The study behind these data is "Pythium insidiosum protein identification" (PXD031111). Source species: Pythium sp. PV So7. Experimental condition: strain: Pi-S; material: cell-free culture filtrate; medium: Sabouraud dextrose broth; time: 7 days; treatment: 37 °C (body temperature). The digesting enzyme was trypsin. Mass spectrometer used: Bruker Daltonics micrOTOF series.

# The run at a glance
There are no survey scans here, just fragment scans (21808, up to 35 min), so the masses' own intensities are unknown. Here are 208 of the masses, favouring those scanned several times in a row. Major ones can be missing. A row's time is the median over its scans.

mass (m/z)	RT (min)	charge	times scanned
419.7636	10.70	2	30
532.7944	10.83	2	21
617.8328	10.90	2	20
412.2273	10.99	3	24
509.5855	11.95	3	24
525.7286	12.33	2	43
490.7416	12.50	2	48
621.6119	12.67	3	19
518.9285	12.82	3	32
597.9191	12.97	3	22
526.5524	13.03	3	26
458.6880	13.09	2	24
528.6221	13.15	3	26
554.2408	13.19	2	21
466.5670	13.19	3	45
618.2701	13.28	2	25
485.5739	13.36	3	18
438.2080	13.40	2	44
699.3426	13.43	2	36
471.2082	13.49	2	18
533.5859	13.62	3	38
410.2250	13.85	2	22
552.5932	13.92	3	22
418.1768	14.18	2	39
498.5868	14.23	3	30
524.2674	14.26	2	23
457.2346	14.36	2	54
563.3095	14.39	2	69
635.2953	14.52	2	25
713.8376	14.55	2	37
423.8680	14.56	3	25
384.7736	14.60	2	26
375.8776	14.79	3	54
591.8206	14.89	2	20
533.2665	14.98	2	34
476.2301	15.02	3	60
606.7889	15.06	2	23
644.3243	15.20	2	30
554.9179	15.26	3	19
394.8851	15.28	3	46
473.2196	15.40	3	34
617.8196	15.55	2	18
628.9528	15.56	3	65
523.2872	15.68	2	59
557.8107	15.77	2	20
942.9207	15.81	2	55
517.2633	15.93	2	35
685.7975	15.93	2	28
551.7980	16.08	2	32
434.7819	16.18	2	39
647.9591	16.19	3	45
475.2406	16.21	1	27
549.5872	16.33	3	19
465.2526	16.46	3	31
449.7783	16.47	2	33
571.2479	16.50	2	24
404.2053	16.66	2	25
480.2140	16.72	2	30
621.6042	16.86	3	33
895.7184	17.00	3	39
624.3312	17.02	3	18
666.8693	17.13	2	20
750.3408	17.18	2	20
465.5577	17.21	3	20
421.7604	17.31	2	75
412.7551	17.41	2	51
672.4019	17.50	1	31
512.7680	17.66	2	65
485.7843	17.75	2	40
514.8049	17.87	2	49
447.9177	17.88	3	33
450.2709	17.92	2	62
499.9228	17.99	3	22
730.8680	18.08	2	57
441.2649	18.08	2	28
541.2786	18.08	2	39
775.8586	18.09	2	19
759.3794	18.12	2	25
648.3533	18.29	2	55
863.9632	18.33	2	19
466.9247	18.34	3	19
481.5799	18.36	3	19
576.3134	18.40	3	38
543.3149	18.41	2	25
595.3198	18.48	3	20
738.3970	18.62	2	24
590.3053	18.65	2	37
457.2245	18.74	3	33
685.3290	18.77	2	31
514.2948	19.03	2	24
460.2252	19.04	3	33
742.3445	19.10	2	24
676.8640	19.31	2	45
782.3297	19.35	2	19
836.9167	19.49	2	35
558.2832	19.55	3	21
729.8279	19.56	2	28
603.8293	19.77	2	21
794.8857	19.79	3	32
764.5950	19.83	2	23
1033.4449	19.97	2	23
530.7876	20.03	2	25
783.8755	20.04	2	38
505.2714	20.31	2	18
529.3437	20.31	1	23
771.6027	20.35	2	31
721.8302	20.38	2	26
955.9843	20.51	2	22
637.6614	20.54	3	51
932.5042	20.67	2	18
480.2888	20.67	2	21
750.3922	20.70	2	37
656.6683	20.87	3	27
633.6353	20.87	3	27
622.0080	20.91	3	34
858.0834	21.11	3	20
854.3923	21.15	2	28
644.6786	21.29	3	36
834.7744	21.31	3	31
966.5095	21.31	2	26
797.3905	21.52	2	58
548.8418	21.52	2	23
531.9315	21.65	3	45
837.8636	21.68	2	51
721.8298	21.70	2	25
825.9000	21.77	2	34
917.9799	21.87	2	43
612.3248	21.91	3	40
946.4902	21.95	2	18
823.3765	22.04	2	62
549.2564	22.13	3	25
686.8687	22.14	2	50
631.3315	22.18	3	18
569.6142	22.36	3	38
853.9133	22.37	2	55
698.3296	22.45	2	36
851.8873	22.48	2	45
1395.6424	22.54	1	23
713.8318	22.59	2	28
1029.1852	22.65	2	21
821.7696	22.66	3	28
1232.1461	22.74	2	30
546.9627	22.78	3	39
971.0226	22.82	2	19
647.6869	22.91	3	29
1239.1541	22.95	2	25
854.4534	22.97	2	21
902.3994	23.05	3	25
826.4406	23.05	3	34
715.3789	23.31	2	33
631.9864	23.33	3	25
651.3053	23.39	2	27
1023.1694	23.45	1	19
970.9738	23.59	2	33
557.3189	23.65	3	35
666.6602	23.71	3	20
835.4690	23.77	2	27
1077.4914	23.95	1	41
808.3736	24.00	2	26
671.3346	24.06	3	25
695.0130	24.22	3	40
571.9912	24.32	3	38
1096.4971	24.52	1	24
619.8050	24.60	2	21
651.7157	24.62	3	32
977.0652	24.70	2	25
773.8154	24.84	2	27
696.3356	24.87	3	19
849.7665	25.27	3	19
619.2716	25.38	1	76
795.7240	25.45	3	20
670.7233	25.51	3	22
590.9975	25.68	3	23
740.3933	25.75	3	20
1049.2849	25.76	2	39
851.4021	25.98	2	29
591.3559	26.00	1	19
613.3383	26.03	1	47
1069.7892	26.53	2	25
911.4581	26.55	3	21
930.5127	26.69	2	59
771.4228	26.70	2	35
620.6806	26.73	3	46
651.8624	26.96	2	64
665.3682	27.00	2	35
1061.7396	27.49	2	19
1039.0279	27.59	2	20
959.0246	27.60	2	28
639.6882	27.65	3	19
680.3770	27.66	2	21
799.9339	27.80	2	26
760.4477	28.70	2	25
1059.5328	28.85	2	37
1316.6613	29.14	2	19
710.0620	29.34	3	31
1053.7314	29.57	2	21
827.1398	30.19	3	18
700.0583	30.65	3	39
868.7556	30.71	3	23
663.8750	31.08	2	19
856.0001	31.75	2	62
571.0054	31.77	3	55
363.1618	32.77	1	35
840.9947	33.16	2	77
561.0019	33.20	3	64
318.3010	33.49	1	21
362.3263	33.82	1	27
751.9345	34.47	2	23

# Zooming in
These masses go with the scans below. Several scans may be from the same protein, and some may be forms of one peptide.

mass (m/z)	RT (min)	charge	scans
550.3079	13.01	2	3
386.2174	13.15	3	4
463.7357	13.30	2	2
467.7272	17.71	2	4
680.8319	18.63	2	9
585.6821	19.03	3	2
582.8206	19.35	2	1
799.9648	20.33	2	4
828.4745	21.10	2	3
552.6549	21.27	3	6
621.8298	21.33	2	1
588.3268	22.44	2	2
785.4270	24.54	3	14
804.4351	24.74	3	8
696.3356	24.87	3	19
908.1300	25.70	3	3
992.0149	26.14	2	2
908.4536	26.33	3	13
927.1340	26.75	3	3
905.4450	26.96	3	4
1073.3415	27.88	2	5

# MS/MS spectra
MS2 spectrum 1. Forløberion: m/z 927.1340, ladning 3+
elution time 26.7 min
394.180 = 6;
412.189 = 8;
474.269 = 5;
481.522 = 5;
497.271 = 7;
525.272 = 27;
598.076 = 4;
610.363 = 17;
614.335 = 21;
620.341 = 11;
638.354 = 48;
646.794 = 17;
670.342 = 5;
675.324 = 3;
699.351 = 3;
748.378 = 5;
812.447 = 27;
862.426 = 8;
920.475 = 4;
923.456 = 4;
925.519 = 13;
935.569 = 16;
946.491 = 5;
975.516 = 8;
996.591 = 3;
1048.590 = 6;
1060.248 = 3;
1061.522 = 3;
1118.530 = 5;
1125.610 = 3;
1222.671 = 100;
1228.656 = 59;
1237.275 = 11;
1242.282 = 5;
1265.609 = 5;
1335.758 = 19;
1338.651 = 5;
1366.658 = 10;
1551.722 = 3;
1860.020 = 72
Putative IDs:
1. [+57.0215]-LVGFVNC[+57.0215]VDGFTGQPGVINGASDTIGK - 40%
Protein: Endoribonuclease L-PSP/chorismate mutase-like domain-containing protein (P43SY_005831, A0AAD5LQT4, Pythium insidiosum), if the peptide is right
Fragment annotation:
ion	m/z
b4	474.269
y14-NH3(2+)	670.342
y8	748.378
y9	862.426
b8	946.491
y10	975.516
b9	1061.522
b10	1118.530
y13	1228.656
b11	1265.609
a12	1338.651
b12	1366.658
b14	1551.722

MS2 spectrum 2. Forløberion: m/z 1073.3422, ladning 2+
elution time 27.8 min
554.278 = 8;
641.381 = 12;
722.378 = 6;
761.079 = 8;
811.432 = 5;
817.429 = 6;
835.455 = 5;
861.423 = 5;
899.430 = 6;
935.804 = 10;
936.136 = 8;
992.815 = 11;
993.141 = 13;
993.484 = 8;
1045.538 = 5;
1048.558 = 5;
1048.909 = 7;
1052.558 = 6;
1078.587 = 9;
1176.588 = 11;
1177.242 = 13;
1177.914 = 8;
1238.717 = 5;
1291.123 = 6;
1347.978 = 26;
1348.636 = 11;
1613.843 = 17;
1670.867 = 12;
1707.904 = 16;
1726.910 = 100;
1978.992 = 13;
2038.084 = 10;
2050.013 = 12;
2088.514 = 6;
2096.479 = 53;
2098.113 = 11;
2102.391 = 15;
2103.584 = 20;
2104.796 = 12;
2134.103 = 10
Putative IDs: unassigned

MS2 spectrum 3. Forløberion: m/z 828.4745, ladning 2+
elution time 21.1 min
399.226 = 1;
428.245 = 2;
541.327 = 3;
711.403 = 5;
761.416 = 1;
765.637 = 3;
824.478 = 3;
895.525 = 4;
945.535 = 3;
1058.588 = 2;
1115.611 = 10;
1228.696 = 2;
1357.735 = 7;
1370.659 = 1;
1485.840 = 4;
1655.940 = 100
Putative IDs:
1. [+57.0215]-IKELGYALPAVAEPK - 85%
Protein: Endoribonuclease L-PSP/chorismate mutase-like domain-containing protein (P43SY_005831, A0AAD5LQT4, Pythium insidiosum)
Fragment annotation:
ion	m/z
b3	428.245
b4	541.327
y7	711.403
b6	761.416
y8	824.478
y9	895.525
b8	945.535
y10	1058.588
y11	1115.611
y12	1228.696
y13	1357.735
y14	1485.840
precursor	1655.940

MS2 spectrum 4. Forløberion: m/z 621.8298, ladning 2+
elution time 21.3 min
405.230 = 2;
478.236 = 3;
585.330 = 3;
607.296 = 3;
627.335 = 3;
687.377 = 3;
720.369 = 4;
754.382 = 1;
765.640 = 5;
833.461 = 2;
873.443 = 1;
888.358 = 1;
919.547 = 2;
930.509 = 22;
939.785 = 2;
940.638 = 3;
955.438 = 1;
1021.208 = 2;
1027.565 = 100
Putative IDs:
1. SQPPLLSDMVR - 99%
Protein: Trehalase (Poli38472_003678, A0A8K1CN25, Pythium oligandrum)
Fragment annotation:
ion	m/z
y3	405.230
y5	607.296
y6	720.369
y7	833.461
y8	930.509
y9	1027.565

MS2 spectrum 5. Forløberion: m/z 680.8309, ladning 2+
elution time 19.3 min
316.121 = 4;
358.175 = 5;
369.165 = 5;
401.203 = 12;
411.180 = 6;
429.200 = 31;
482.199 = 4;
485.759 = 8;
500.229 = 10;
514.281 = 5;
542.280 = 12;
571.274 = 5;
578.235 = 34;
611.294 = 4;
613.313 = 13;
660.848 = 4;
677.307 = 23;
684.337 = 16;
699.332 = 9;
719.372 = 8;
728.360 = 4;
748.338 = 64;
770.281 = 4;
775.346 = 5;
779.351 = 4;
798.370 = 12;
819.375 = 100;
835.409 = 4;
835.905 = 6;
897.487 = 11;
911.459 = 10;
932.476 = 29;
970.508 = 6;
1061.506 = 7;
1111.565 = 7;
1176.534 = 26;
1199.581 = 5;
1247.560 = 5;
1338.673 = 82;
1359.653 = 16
Putative IDs:
1. IADEIAAVC[+57.0215]DGAR - 99%
Protein: glucan endo-1,3-beta-D-glucosidase (P43SY_009662, A0AAD5LAH7, Pythium insidiosum)
Fragment annotation:
ion	m/z
a4	401.203
b4-H2O	411.180
b4	429.200
b5	542.280
y5	578.235
b6	613.313
y6	677.307
y7	748.338
y8	819.375
y9	932.476
y10	1061.506
y11	1176.534
y12	1247.560

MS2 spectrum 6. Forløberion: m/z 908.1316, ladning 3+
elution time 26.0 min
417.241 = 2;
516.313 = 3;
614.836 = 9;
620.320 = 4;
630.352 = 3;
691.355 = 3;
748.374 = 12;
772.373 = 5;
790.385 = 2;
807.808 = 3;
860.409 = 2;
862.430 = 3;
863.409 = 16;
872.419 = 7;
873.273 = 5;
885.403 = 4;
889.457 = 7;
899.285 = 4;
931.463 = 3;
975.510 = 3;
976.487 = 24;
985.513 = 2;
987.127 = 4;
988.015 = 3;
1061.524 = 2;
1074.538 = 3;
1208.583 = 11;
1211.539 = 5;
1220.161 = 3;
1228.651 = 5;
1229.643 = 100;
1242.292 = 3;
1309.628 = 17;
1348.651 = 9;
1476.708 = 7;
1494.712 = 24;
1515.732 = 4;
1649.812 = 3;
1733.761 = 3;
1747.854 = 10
Putative IDs:
1. LVGFVNC[+57.0215]VDGFTGQPGVINGASDTIGK - 99%
Protein: Endoribonuclease L-PSP/chorismate mutase-like domain-containing protein (P43SY_005831, A0AAD5LQT4, Pythium insidiosum)
Fragment annotation:
ion	m/z
b5	516.313
y13(2+)	614.836
y6	620.320
b6	630.352
y7	691.355
y8	748.374
b7-H2O	772.373
b7	790.385
y9	862.430
b8-NH3	872.419
b8	889.457
y10	975.510
b10	1061.524
b11	1208.583
y13	1228.651
b12	1309.628
b13-H2O	1348.651
b14-H2O	1476.708
b14	1494.712
b17	1747.854

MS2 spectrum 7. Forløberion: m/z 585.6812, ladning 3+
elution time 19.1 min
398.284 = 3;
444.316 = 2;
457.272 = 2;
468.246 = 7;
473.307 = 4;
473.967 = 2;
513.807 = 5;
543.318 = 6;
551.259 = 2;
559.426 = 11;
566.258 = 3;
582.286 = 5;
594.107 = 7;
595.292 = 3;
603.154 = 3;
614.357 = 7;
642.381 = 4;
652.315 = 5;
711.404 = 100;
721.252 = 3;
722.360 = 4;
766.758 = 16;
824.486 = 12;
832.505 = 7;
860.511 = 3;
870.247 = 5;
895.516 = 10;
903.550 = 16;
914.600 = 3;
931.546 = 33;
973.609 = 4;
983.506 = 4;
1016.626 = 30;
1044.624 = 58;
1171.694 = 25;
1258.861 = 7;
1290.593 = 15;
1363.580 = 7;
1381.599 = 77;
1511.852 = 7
Compared with scan 3, the neutral mass is about 99.09 Da heavier. Recurring here: scan 3's y7, y8 and y9. Shifted by that mass: that scan's b6 to 860.511 (b7 here), b8 to 1044.624 (b9 here).
Putative IDs:
1. RIKELGYALPAVAEPK - 90%
Protein: Endoribonuclease L-PSP/chorismate mutase-like domain-containing protein (P43SY_005831, A0AAD5LQT4, Pythium insidiosum)
Fragment annotation:
ion	m/z
b3	398.284
b8-H2O(2+)	457.272
int(PAVAE)	468.246
b9-H2O(2+)	513.807
y5	543.318
y6	614.357
y7	711.404
y8	824.486
a7	832.505
b7	860.511
y9	895.516
b8	931.546
a9	1016.626
b9	1044.624
b14	1511.852

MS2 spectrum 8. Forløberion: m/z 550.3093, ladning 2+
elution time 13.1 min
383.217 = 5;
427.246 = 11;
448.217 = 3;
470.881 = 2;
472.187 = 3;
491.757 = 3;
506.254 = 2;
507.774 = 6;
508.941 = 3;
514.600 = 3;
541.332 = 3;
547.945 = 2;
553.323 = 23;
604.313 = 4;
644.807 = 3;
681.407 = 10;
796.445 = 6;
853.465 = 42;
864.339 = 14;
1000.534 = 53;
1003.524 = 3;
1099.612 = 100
Putative IDs:
1. VFGDKGIHAR - 99%
Protein: Endoribonuclease L-PSP/chorismate mutase-like domain-containing protein (P43SY_005831, A0AAD5LQT4, Pythium insidiosum)
Fragment annotation:
ion	m/z
y3	383.217
int(FGDK)	448.217
y5	553.323
b6	604.313
y7	796.445
y8	853.465
y9	1000.534

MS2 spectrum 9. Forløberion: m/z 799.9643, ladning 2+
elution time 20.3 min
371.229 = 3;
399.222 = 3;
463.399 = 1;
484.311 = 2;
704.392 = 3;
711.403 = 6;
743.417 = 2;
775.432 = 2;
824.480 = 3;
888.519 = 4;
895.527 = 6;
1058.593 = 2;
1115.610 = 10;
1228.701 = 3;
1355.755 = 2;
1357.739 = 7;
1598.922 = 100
Against scan 3, the neutral mass is about 57.02 Da lighter. The peaks in common include that scan's y7, y8, y9, y10, y11, y12 and y13. Moved by the same mass: scan 3's b3 to 371.229, b4 to 484.311, b6 to 704.392, b8 to 888.519.
Putative IDs:
1. IKELGYALPAVAEPK - 99%
Protein: Endoribonuclease L-PSP/chorismate mutase-like domain-containing protein (P43SY_005831, A0AAD5LQT4, Pythium insidiosum)
Fragment annotation:
ion	m/z
b3	371.229
b4	484.311
b6	704.392
y7	711.403
y14(2+)	743.417
b7	775.432
y8	824.480
b8	888.519
y9	895.527
y10	1058.593
y11	1115.610
y12	1228.701
b13	1355.755
y13	1357.739
precursor	1598.922

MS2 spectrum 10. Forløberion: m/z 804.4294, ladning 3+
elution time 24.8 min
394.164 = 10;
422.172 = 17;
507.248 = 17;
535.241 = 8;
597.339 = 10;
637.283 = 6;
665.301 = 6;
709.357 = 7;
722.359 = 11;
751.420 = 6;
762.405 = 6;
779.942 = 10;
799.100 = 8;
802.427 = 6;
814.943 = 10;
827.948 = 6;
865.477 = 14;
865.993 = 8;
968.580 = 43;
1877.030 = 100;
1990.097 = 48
Putative IDs:
1. SGNYIFTAGH[+57.0215]LPQPIGGDLIVGK - 35%
Protein: Endoribonuclease L-PSP/chorismate mutase-like domain-containing protein (P43SY_005831, A0AAD5LQT4, Pythium insidiosum), if the peptide is right
Fragment annotation:
ion	m/z
b4	422.172
b5	535.241
y12(2+)	597.339
b6-NH3	665.301
b13(2+)	722.359
y17(2+)	865.477
y10	968.580
y18	1877.030
y19	1990.097

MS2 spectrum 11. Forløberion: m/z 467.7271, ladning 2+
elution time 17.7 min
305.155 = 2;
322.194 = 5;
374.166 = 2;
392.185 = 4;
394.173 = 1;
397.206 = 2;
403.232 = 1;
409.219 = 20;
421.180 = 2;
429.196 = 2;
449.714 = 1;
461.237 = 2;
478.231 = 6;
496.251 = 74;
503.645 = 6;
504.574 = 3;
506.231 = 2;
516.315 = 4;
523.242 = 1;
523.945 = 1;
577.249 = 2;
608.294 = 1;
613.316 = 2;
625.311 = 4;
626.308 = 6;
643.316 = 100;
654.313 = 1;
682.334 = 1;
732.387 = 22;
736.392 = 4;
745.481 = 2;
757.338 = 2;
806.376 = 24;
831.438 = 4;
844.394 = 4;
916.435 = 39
Putative IDs:
1. QYFSSFR - 99%
Protein: glucan endo-1,3-beta-D-glucosidase (P43SY_009662, A0AAD5LAH7, Pythium insidiosum)
Fragment annotation:
ion	m/z
y2-NH3	305.155
y2	322.194
y3-NH3	392.185
y3	409.219
b3-H2O	421.180
y4	496.251
y5-H2O	625.311
y5	643.316
y6	806.376

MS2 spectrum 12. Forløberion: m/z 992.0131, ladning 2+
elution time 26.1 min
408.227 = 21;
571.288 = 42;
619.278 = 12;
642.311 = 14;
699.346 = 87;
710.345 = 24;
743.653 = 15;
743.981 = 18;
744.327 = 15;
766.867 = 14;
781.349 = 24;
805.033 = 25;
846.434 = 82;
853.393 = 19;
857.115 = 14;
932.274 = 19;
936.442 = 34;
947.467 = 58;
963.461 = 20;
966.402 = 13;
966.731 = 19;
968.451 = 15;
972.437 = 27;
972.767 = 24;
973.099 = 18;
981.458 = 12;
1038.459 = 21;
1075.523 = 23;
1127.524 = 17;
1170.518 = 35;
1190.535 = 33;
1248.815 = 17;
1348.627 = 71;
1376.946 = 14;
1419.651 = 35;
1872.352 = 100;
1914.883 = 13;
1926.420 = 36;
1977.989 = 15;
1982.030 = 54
Putative IDs:
1. ALMTAMYAGAGVPVVFTGAR - 20%
2. YSGWVSTLSQKDASLKGR - 15%
More than one peptide fits the precursor and some of the fragments.
Protein: Apple domain-containing protein (P43SY_009995, A0AAD5Q515, Pythium insidiosum), if the peptide is right
Fragment annotation, assuming the first:
ion	m/z
b8	853.393
b10-H2O	963.461
b10	981.458
b11	1038.459

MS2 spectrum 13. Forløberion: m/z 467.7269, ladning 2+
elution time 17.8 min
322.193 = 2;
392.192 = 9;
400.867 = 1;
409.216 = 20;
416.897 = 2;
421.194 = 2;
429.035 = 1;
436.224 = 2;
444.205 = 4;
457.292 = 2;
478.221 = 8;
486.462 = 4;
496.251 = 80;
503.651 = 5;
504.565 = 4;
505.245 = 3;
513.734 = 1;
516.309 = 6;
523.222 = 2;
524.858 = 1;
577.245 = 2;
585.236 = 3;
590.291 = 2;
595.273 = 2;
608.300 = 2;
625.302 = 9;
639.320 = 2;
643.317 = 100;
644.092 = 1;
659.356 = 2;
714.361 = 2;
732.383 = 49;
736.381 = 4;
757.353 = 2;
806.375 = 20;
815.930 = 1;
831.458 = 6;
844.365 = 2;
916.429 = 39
The same precursor as scan 11 and at about the same time. Shared peaks include that scan's y2, y3, y4, y5 and y6.
Putative IDs:
1. QYFSSFR - 99%
Protein: glucan endo-1,3-beta-D-glucosidase (P43SY_009662, A0AAD5LAH7, Pythium insidiosum)
Fragment annotation:
ion	m/z
y2	322.193
y3-NH3	392.192
y3	409.216
b3-H2O	421.194
y4	496.251
y5-H2O	625.302
y5	643.317
y6	806.375

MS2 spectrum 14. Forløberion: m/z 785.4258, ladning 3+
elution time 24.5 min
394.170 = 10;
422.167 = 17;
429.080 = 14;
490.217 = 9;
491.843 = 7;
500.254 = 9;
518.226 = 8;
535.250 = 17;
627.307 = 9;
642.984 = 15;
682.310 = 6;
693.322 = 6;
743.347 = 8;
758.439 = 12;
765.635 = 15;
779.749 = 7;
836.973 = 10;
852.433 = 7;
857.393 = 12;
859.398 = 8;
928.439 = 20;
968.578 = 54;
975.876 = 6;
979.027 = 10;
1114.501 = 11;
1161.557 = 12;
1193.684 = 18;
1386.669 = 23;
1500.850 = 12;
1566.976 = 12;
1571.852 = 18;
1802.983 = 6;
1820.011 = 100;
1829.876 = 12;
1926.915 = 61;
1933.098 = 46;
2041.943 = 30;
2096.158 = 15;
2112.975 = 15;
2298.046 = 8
Putative IDs:
1. SGNYIFTAGHLPQPIGGDLIVGK - 90%
Protein: Endoribonuclease L-PSP/chorismate mutase-like domain-containing protein (P43SY_005831, A0AAD5LQT4, Pythium insidiosum)
Fragment annotation:
ion	m/z
a4	394.170
b4	422.167
b5-NH3	518.226
b5	535.250
b6	682.310
y8	758.439
precursor-NH3(3+)	779.749
y17(2+)	836.973
y10	968.578
b11	1161.557
y12	1193.684
b13	1386.669
y15	1500.850
y18-NH3	1802.983
y18	1820.011
y19	1933.098
y20	2096.158

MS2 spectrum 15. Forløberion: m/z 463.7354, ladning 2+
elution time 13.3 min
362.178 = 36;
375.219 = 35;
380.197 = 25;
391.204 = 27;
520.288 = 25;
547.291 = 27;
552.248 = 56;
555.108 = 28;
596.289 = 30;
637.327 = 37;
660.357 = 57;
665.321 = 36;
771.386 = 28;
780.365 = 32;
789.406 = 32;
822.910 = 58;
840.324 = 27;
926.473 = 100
Putative IDs:
1. HELGDLDK - 99%
Protein: Endoribonuclease L-PSP/chorismate mutase-like domain-containing protein (P43SY_005831, A0AAD5LQT4, Pythium insidiosum)
Fragment annotation:
ion	m/z
b3-H2O	362.178
y3	375.219
b3	380.197
b5	552.248
y6	660.357
b6	665.321
y7-H2O	771.386
b7	780.365
y7	789.406
precursor	926.473

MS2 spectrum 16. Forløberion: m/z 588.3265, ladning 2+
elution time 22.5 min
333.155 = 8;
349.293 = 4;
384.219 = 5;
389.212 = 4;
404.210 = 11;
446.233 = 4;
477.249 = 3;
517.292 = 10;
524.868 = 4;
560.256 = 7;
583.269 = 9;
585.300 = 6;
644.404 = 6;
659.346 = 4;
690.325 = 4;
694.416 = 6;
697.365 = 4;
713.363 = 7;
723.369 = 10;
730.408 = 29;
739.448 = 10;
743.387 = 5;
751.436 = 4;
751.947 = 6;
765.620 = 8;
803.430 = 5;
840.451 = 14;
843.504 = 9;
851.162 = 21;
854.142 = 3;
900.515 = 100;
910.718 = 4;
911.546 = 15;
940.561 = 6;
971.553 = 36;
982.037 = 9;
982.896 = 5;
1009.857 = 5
Putative IDs:
1. [+57.0215]-FAGINVIDAAK - 85%
Protein: glucan endo-1,3-beta-D-glucosidase (P43SY_009662, A0AAD5LAH7, Pythium insidiosum)
Fragment annotation:
ion	m/z
b3	333.155
y4	404.210
b4	446.233
y5	517.292
b6	659.346
y7	730.408
y8	843.504
y9	900.515
y10	971.553

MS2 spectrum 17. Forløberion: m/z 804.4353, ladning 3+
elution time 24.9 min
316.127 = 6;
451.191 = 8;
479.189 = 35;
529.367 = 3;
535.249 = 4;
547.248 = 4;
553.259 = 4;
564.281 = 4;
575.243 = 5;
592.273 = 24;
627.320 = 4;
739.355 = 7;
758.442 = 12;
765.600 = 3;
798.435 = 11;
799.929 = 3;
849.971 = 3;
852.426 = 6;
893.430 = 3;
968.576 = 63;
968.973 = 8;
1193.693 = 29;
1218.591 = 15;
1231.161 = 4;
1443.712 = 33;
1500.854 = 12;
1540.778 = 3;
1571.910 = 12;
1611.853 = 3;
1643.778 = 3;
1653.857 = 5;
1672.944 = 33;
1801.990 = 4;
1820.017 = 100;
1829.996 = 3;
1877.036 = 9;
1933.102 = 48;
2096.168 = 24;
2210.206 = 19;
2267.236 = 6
Against scan 14, this peptide measures about 57.03 Da heavier. The peaks in common include that scan's y8, y10, y12, y15, y18, y19 and y20. Moved by the same mass: scan 14's b4 to 479.189, b5 to 592.273, b6 to 739.355, b11 to 1218.591, b13 to 1443.712.
Putative IDs:
1. [+57.0215]-SGNYIFTAGHLPQPIGGDLIVGK - 70%
Protein: Endoribonuclease L-PSP/chorismate mutase-like domain-containing protein (P43SY_005831, A0AAD5LQT4, Pythium insidiosum), if the peptide is right
Fragment annotation:
ion	m/z
b3	316.127
b4	479.189
y5	529.367
b10(2+)	553.259
a5	564.281
b5-NH3	575.243
b5	592.273
b6	739.355
y8	758.442
precursor-H2O(3+)	798.435
b8-H2O	893.430
y10	968.576
y12	1193.693
b11	1218.591
b13	1443.712
y15	1500.854
b14	1540.778
y16	1571.910
b15	1653.857
y17	1672.944
y18-H2O	1801.990
y18	1820.017
y19	1933.102
y20	2096.168
y21	2210.206
y22	2267.236

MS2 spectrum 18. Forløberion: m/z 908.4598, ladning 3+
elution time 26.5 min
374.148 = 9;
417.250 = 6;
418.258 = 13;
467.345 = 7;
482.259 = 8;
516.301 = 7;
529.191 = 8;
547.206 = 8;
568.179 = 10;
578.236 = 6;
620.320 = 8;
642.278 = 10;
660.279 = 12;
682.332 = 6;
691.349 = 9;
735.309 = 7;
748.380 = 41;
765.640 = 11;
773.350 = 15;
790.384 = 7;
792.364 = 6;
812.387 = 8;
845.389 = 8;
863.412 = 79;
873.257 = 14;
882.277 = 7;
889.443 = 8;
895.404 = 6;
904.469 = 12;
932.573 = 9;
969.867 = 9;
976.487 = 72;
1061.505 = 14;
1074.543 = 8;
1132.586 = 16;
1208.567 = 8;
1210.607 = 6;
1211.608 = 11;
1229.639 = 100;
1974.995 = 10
Compared with scan 6, the neutral mass is about 0.98 Da heavier. Shared peaks include scan 6's b7, b8, b10, b11, y6, y7 and y8. Moved by the same mass: scan 6's y9 to 863.412, y10 to 976.487, y13 to 1229.639.
Putative IDs:
1. LVGFVNC[+57.0215]VDGFTGQPGVIN[+0.9840]GASDTIGK - 99%
Protein: Endoribonuclease L-PSP/chorismate mutase-like domain-containing protein (P43SY_005831, A0AAD5LQT4, Pythium insidiosum)
Fragment annotation:
ion	m/z
int(VNC[+57.0215])	374.148
b4	417.250
y4	418.258
int(PGVIN[+0.9840])	482.259
y6	620.320
y7	691.349
y8	748.380
b7-NH3	773.350
b7	790.384
y9-H2O	845.389
y9	863.412
b8	889.443
y10	976.487
b10	1061.505
y12	1132.586
b11	1208.567
y13-H2O	1211.608
y13	1229.639

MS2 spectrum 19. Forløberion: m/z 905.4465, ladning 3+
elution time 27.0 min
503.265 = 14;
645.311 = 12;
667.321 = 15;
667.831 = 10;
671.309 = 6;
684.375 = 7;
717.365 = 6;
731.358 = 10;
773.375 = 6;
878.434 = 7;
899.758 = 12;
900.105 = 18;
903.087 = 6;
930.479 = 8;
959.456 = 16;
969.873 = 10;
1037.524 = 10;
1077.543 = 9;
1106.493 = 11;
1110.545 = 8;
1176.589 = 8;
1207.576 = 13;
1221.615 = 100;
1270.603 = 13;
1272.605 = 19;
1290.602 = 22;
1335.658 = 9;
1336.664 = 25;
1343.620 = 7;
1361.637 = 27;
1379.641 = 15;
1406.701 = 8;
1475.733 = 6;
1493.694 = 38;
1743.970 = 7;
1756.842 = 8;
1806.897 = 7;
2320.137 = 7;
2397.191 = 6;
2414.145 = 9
Putative IDs:
1. YHPDFLWFTTANPSNDATTAFGLK - 90%
Protein: Apple domain-containing protein (P43SY_009995, A0AAD5Q515, Pythium insidiosum)
Fragment annotation:
ion	m/z
b6	773.375
y17(2+)	878.434
precursor-NH3(3+)	899.758
b7	959.456
y10	1037.524
b8	1106.493
b9	1207.576
y12	1221.615
b10-H2O	1290.602
y13	1335.658
b11-H2O	1361.637
b11	1379.641
y14	1406.701
b12	1493.694
y22	2414.145

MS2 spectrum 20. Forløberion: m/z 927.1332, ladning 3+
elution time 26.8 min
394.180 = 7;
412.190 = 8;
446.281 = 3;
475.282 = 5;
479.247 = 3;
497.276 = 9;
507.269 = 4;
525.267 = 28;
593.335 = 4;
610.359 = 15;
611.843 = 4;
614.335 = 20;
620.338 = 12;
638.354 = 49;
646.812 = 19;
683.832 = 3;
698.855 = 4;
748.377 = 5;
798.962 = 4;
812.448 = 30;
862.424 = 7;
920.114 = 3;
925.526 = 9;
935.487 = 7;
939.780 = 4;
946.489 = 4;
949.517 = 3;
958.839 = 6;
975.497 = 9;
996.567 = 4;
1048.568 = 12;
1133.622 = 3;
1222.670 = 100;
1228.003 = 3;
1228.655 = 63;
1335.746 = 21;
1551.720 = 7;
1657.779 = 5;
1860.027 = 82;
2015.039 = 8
Putative IDs:
1. [+57.0215]-LVGFVNC[+57.0215]VDGFTGQPGVINGASDTIGK - 35%
Protein: Endoribonuclease L-PSP/chorismate mutase-like domain-containing protein (P43SY_005831, A0AAD5LQT4, Pythium insidiosum), if the peptide is right
Fragment annotation:
ion	m/z
y10-H2O(2+)	479.247
y15-NH3(2+)	698.855
y8	748.377
y9	862.424
b8	946.489
y10	975.497
y13	1228.655
b14	1551.720

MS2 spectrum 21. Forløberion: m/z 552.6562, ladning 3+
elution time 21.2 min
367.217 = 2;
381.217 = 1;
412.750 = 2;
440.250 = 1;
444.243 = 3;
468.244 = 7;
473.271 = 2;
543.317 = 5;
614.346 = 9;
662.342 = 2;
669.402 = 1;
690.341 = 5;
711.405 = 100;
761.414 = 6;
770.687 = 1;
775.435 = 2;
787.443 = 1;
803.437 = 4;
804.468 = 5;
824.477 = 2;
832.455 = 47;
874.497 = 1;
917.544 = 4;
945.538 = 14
Putative IDs:
1. [+57.0215]-IKELGYALPAVAEPK - 25%
Protein: Endoribonuclease L-PSP/chorismate mutase-like domain-containing protein (P43SY_005831, A0AAD5LQT4, Pythium insidiosum), if the peptide is right
Fragment annotation:
ion	m/z
b6(2+)	381.217
y8(2+)	412.750
y4	444.243
int(PAVAE)	468.244
b8(2+)	473.271
y5	543.317
y6	614.346
y7	711.405
b6	761.414
y8	824.477
b7	832.455
a8	917.544
b8	945.538

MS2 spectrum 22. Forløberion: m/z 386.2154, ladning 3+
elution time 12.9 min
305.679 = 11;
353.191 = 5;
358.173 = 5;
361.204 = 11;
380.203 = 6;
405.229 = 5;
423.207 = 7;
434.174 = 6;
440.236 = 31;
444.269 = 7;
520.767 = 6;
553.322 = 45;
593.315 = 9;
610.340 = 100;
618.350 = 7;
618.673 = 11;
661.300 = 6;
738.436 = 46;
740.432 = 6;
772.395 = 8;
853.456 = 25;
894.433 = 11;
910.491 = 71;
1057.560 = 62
Relative to scan 8, this peptide measures about 57.02 Da heavier. Shifted by that mass: that scan's y3 to 440.236, y5 to 610.340, y7 to 853.456, y8 to 910.491, y9 to 1057.560.
Putative IDs:
1. VFGDKGIH[+57.0215]AR - 70%
Protein: Endoribonuclease L-PSP/chorismate mutase-like domain-containing protein (P43SY_005831, A0AAD5LQT4, Pythium insidiosum), if the peptide is right
Fragment annotation:
ion	m/z
y5(2+)	305.679
y9(3+)	353.191
int(GDKG)	358.173
y6-NH3(2+)	361.204
precursor-H2O(3+)	380.203
y3-NH3	423.207
y3	440.236
y9-NH3(2+)	520.767
y4	553.322
y5-NH3	593.315
y5	610.340
y6	738.436
y7	853.456
b8-NH3	894.433
y8	910.491
y9	1057.560

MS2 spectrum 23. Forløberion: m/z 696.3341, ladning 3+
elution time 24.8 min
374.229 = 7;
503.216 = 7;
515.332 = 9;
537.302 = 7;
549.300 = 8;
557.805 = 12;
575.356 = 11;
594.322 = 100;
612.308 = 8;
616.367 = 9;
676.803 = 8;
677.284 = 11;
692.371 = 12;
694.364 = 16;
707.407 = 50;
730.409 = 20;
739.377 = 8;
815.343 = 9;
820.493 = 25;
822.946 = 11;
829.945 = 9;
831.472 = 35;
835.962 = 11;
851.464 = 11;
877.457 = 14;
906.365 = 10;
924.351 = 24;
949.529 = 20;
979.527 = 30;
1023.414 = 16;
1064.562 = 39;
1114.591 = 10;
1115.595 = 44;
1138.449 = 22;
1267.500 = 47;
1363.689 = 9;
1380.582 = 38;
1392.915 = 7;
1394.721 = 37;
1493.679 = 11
Putative IDs:
1. NKDFGDC[+57.0215]SVDELLGYINK - 90%
Protein: glucan endo-1,3-beta-D-glucosidase (P43SY_009662, A0AAD5LAH7, Pythium insidiosum)
Fragment annotation:
ion	m/z
b9-H2O(2+)	503.216
y4	537.302
y5	594.322
b6	677.284
y6	707.407
y7	820.493
b8	924.351
y8	949.529
b9	1023.414
y9	1064.562
b10	1138.449
b11	1267.500
b12	1380.582
b13	1493.679

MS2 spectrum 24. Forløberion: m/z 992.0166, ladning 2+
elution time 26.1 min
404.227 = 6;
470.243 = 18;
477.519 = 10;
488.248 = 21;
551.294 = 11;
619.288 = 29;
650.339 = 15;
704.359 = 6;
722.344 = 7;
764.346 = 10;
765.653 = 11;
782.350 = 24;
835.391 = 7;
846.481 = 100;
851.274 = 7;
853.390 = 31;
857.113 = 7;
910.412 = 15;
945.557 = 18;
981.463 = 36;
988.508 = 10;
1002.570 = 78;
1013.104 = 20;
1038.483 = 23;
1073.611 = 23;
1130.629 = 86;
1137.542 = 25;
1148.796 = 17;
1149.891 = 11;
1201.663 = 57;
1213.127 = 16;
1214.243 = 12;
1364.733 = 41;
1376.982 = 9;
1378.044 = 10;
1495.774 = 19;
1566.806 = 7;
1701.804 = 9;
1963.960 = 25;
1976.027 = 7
Putative IDs:
1. ALMTAMYAGAGVPVVFTGAR - 99%
Protein: Apple domain-containing protein (P43SY_009995, A0AAD5Q515, Pythium insidiosum)
Fragment annotation:
ion	m/z
y4	404.227
b5-H2O	470.243
b5	488.248
y5	551.294
b6	619.288
b7-H2O	764.346
b7	782.350
b8-H2O	835.391
y8	846.481
b8	853.390
b9	910.412
y9	945.557
b10	981.463
y10	1002.570
b11	1038.483
y11	1073.611
y12	1130.629
b12	1137.542
y13	1201.663
y14	1364.733
y15	1495.774
y16	1566.806

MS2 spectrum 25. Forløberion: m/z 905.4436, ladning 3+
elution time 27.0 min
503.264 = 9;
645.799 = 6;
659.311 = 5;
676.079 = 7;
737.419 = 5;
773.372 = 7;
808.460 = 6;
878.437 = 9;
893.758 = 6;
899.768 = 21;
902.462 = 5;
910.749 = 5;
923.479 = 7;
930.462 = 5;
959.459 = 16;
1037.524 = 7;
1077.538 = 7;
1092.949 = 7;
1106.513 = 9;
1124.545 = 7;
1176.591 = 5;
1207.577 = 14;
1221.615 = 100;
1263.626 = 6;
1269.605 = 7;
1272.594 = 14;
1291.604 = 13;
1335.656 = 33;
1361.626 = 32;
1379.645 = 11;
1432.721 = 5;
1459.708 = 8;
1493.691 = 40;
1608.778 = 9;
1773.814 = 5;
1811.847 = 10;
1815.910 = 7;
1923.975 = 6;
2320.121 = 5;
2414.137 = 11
Same precursor as scan 19 and at about the same time. Shared peaks include that scan's b9, b11, b12, y10, y12, y13, y17(2+) and y22.
Putative IDs:
1. YHPDFLWFTTANPSNDATTAFGLK - 99%
Protein: Apple domain-containing protein (P43SY_009995, A0AAD5Q515, Pythium insidiosum)
Fragment annotation:
ion	m/z
b10-H2O(2+)	645.799
y7	737.419
b6	773.372
y8	808.460
y17(2+)	878.437
precursor-NH3(3+)	899.768
y9	923.479
b7	959.459
y10	1037.524
b8	1106.513
y11	1124.545
b9	1207.577
y12	1221.615
y13	1335.656
b11-H2O	1361.626
b11	1379.645
b12	1493.691
y16	1608.778
b15-H2O	1773.814
y22	2414.137

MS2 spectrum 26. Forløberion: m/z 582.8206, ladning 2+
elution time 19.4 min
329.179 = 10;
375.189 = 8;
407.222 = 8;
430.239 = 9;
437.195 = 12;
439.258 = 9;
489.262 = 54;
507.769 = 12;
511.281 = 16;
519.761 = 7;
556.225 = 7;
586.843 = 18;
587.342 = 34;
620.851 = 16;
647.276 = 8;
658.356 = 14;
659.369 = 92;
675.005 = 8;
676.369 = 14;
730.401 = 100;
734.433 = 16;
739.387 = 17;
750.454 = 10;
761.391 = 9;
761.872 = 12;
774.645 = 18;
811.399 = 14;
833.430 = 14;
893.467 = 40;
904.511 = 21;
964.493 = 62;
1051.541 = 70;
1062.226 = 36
Putative IDs:
1. ISAYAGLGGDLK - 99%
Protein: Barwin domain-containing protein (P43SY_008146, A0AAD5M1Z9, Pythium insidiosum)
Fragment annotation:
ion	m/z
y5	489.262
b7-H2O	658.356
y7	659.369
b7	676.369
y8	730.401
y9	893.467
y10	964.493
y11	1051.541

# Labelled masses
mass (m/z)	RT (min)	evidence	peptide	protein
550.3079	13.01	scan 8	VFGDKGIHAR	Endoribonuclease L-PSP/chorismate mutase-like domain-containing protein (A0AAD5LQT4)
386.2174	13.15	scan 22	VFGDKGIH[+57.0215]AR (uncertain)	Endoribonuclease L-PSP/chorismate mutase-like domain-containing protein (A0AAD5LQT4), if the peptide is right
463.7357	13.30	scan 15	HELGDLDK	Endoribonuclease L-PSP/chorismate mutase-like domain-containing protein (A0AAD5LQT4)
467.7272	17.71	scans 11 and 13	QYFSSFR	glucan endo-1,3-beta-D-glucosidase (A0AAD5LAH7)
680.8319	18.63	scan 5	IADEIAAVC[+57.0215]DGAR	glucan endo-1,3-beta-D-glucosidase (A0AAD5LAH7)
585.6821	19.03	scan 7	RIKELGYALPAVAEPK	Endoribonuclease L-PSP/chorismate mutase-like domain-containing protein (A0AAD5LQT4)
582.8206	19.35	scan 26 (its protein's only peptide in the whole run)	ISAYAGLGGDLK	Barwin domain-containing protein (A0AAD5M1Z9) (rests on one peptide)
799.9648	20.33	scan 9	IKELGYALPAVAEPK	Endoribonuclease L-PSP/chorismate mutase-like domain-containing protein (A0AAD5LQT4)
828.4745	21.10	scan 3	[+57.0215]-IKELGYALPAVAEPK	Endoribonuclease L-PSP/chorismate mutase-like domain-containing protein (A0AAD5LQT4)
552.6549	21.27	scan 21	[+57.0215]-IKELGYALPAVAEPK (only a guess)	Endoribonuclease L-PSP/chorismate mutase-like domain-containing protein (A0AAD5LQT4), if the peptide is right
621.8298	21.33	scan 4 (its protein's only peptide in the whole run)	SQPPLLSDMVR	Trehalase (A0A8K1CN25) (rests on one peptide)
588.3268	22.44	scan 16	[+57.0215]-FAGINVIDAAK	glucan endo-1,3-beta-D-glucosidase (A0AAD5LAH7)
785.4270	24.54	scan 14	SGNYIFTAGHLPQPIGGDLIVGK	Endoribonuclease L-PSP/chorismate mutase-like domain-containing protein (A0AAD5LQT4)
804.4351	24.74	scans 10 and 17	[+57.0215]-SGNYIFTAGHLPQPIGGDLIVGK (uncertain)	Endoribonuclease L-PSP/chorismate mutase-like domain-containing protein (A0AAD5LQT4), if the peptide is right
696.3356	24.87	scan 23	NKDFGDC[+57.0215]SVDELLGYINK	glucan endo-1,3-beta-D-glucosidase (A0AAD5LAH7)
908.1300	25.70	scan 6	LVGFVNC[+57.0215]VDGFTGQPGVINGASDTIGK	Endoribonuclease L-PSP/chorismate mutase-like domain-containing protein (A0AAD5LQT4)
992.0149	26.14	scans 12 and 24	ALMTAMYAGAGVPVVFTGAR	Apple domain-containing protein (A0AAD5Q515)
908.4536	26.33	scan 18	LVGFVNC[+57.0215]VDGFTGQPGVIN[+0.9840]GASDTIGK	Endoribonuclease L-PSP/chorismate mutase-like domain-containing protein (A0AAD5LQT4)
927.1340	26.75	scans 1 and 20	[+57.0215]-LVGFVNC[+57.0215]VDGFTGQPGVINGASDTIGK (only a guess)	Endoribonuclease L-PSP/chorismate mutase-like domain-containing protein (A0AAD5LQT4), if the peptide is right
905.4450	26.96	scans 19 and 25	YHPDFLWFTTANPSNDATTAFGLK	Apple domain-containing protein (A0AAD5Q515)
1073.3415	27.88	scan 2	unlabelled	-

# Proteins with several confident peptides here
- Scans 3, 6, 7, 8, 9, 14, 15 and 18: 6 peptides of Endoribonuclease L-PSP/chorismate mutase-like domain-containing protein (P43SY_005831, A0AAD5LQT4, Pythium insidiosum). These scans cover residues 23-38, 47-69, 96-103 and 110-146 of its 170 residues. Scans 1, 10, 17, 20, 21 and 22 may belong here too.
- Scans 5, 11, 13, 16 and 23: 4 peptides of glucan endo-1,3-beta-D-glucosidase (P43SY_009662, A0AAD5LAH7, Pythium insidiosum). These scans cover residues 53-59, 65-75, 93-105 and 123-140 of its 410 residues.
- Scans 19, 24 and 25: 2 peptides of Apple domain-containing protein (P43SY_009995, A0AAD5Q515, Pythium insidiosum). These scans cover residues 274-293 and 443-466 of its 833 residues. Scan 12 may belong here too.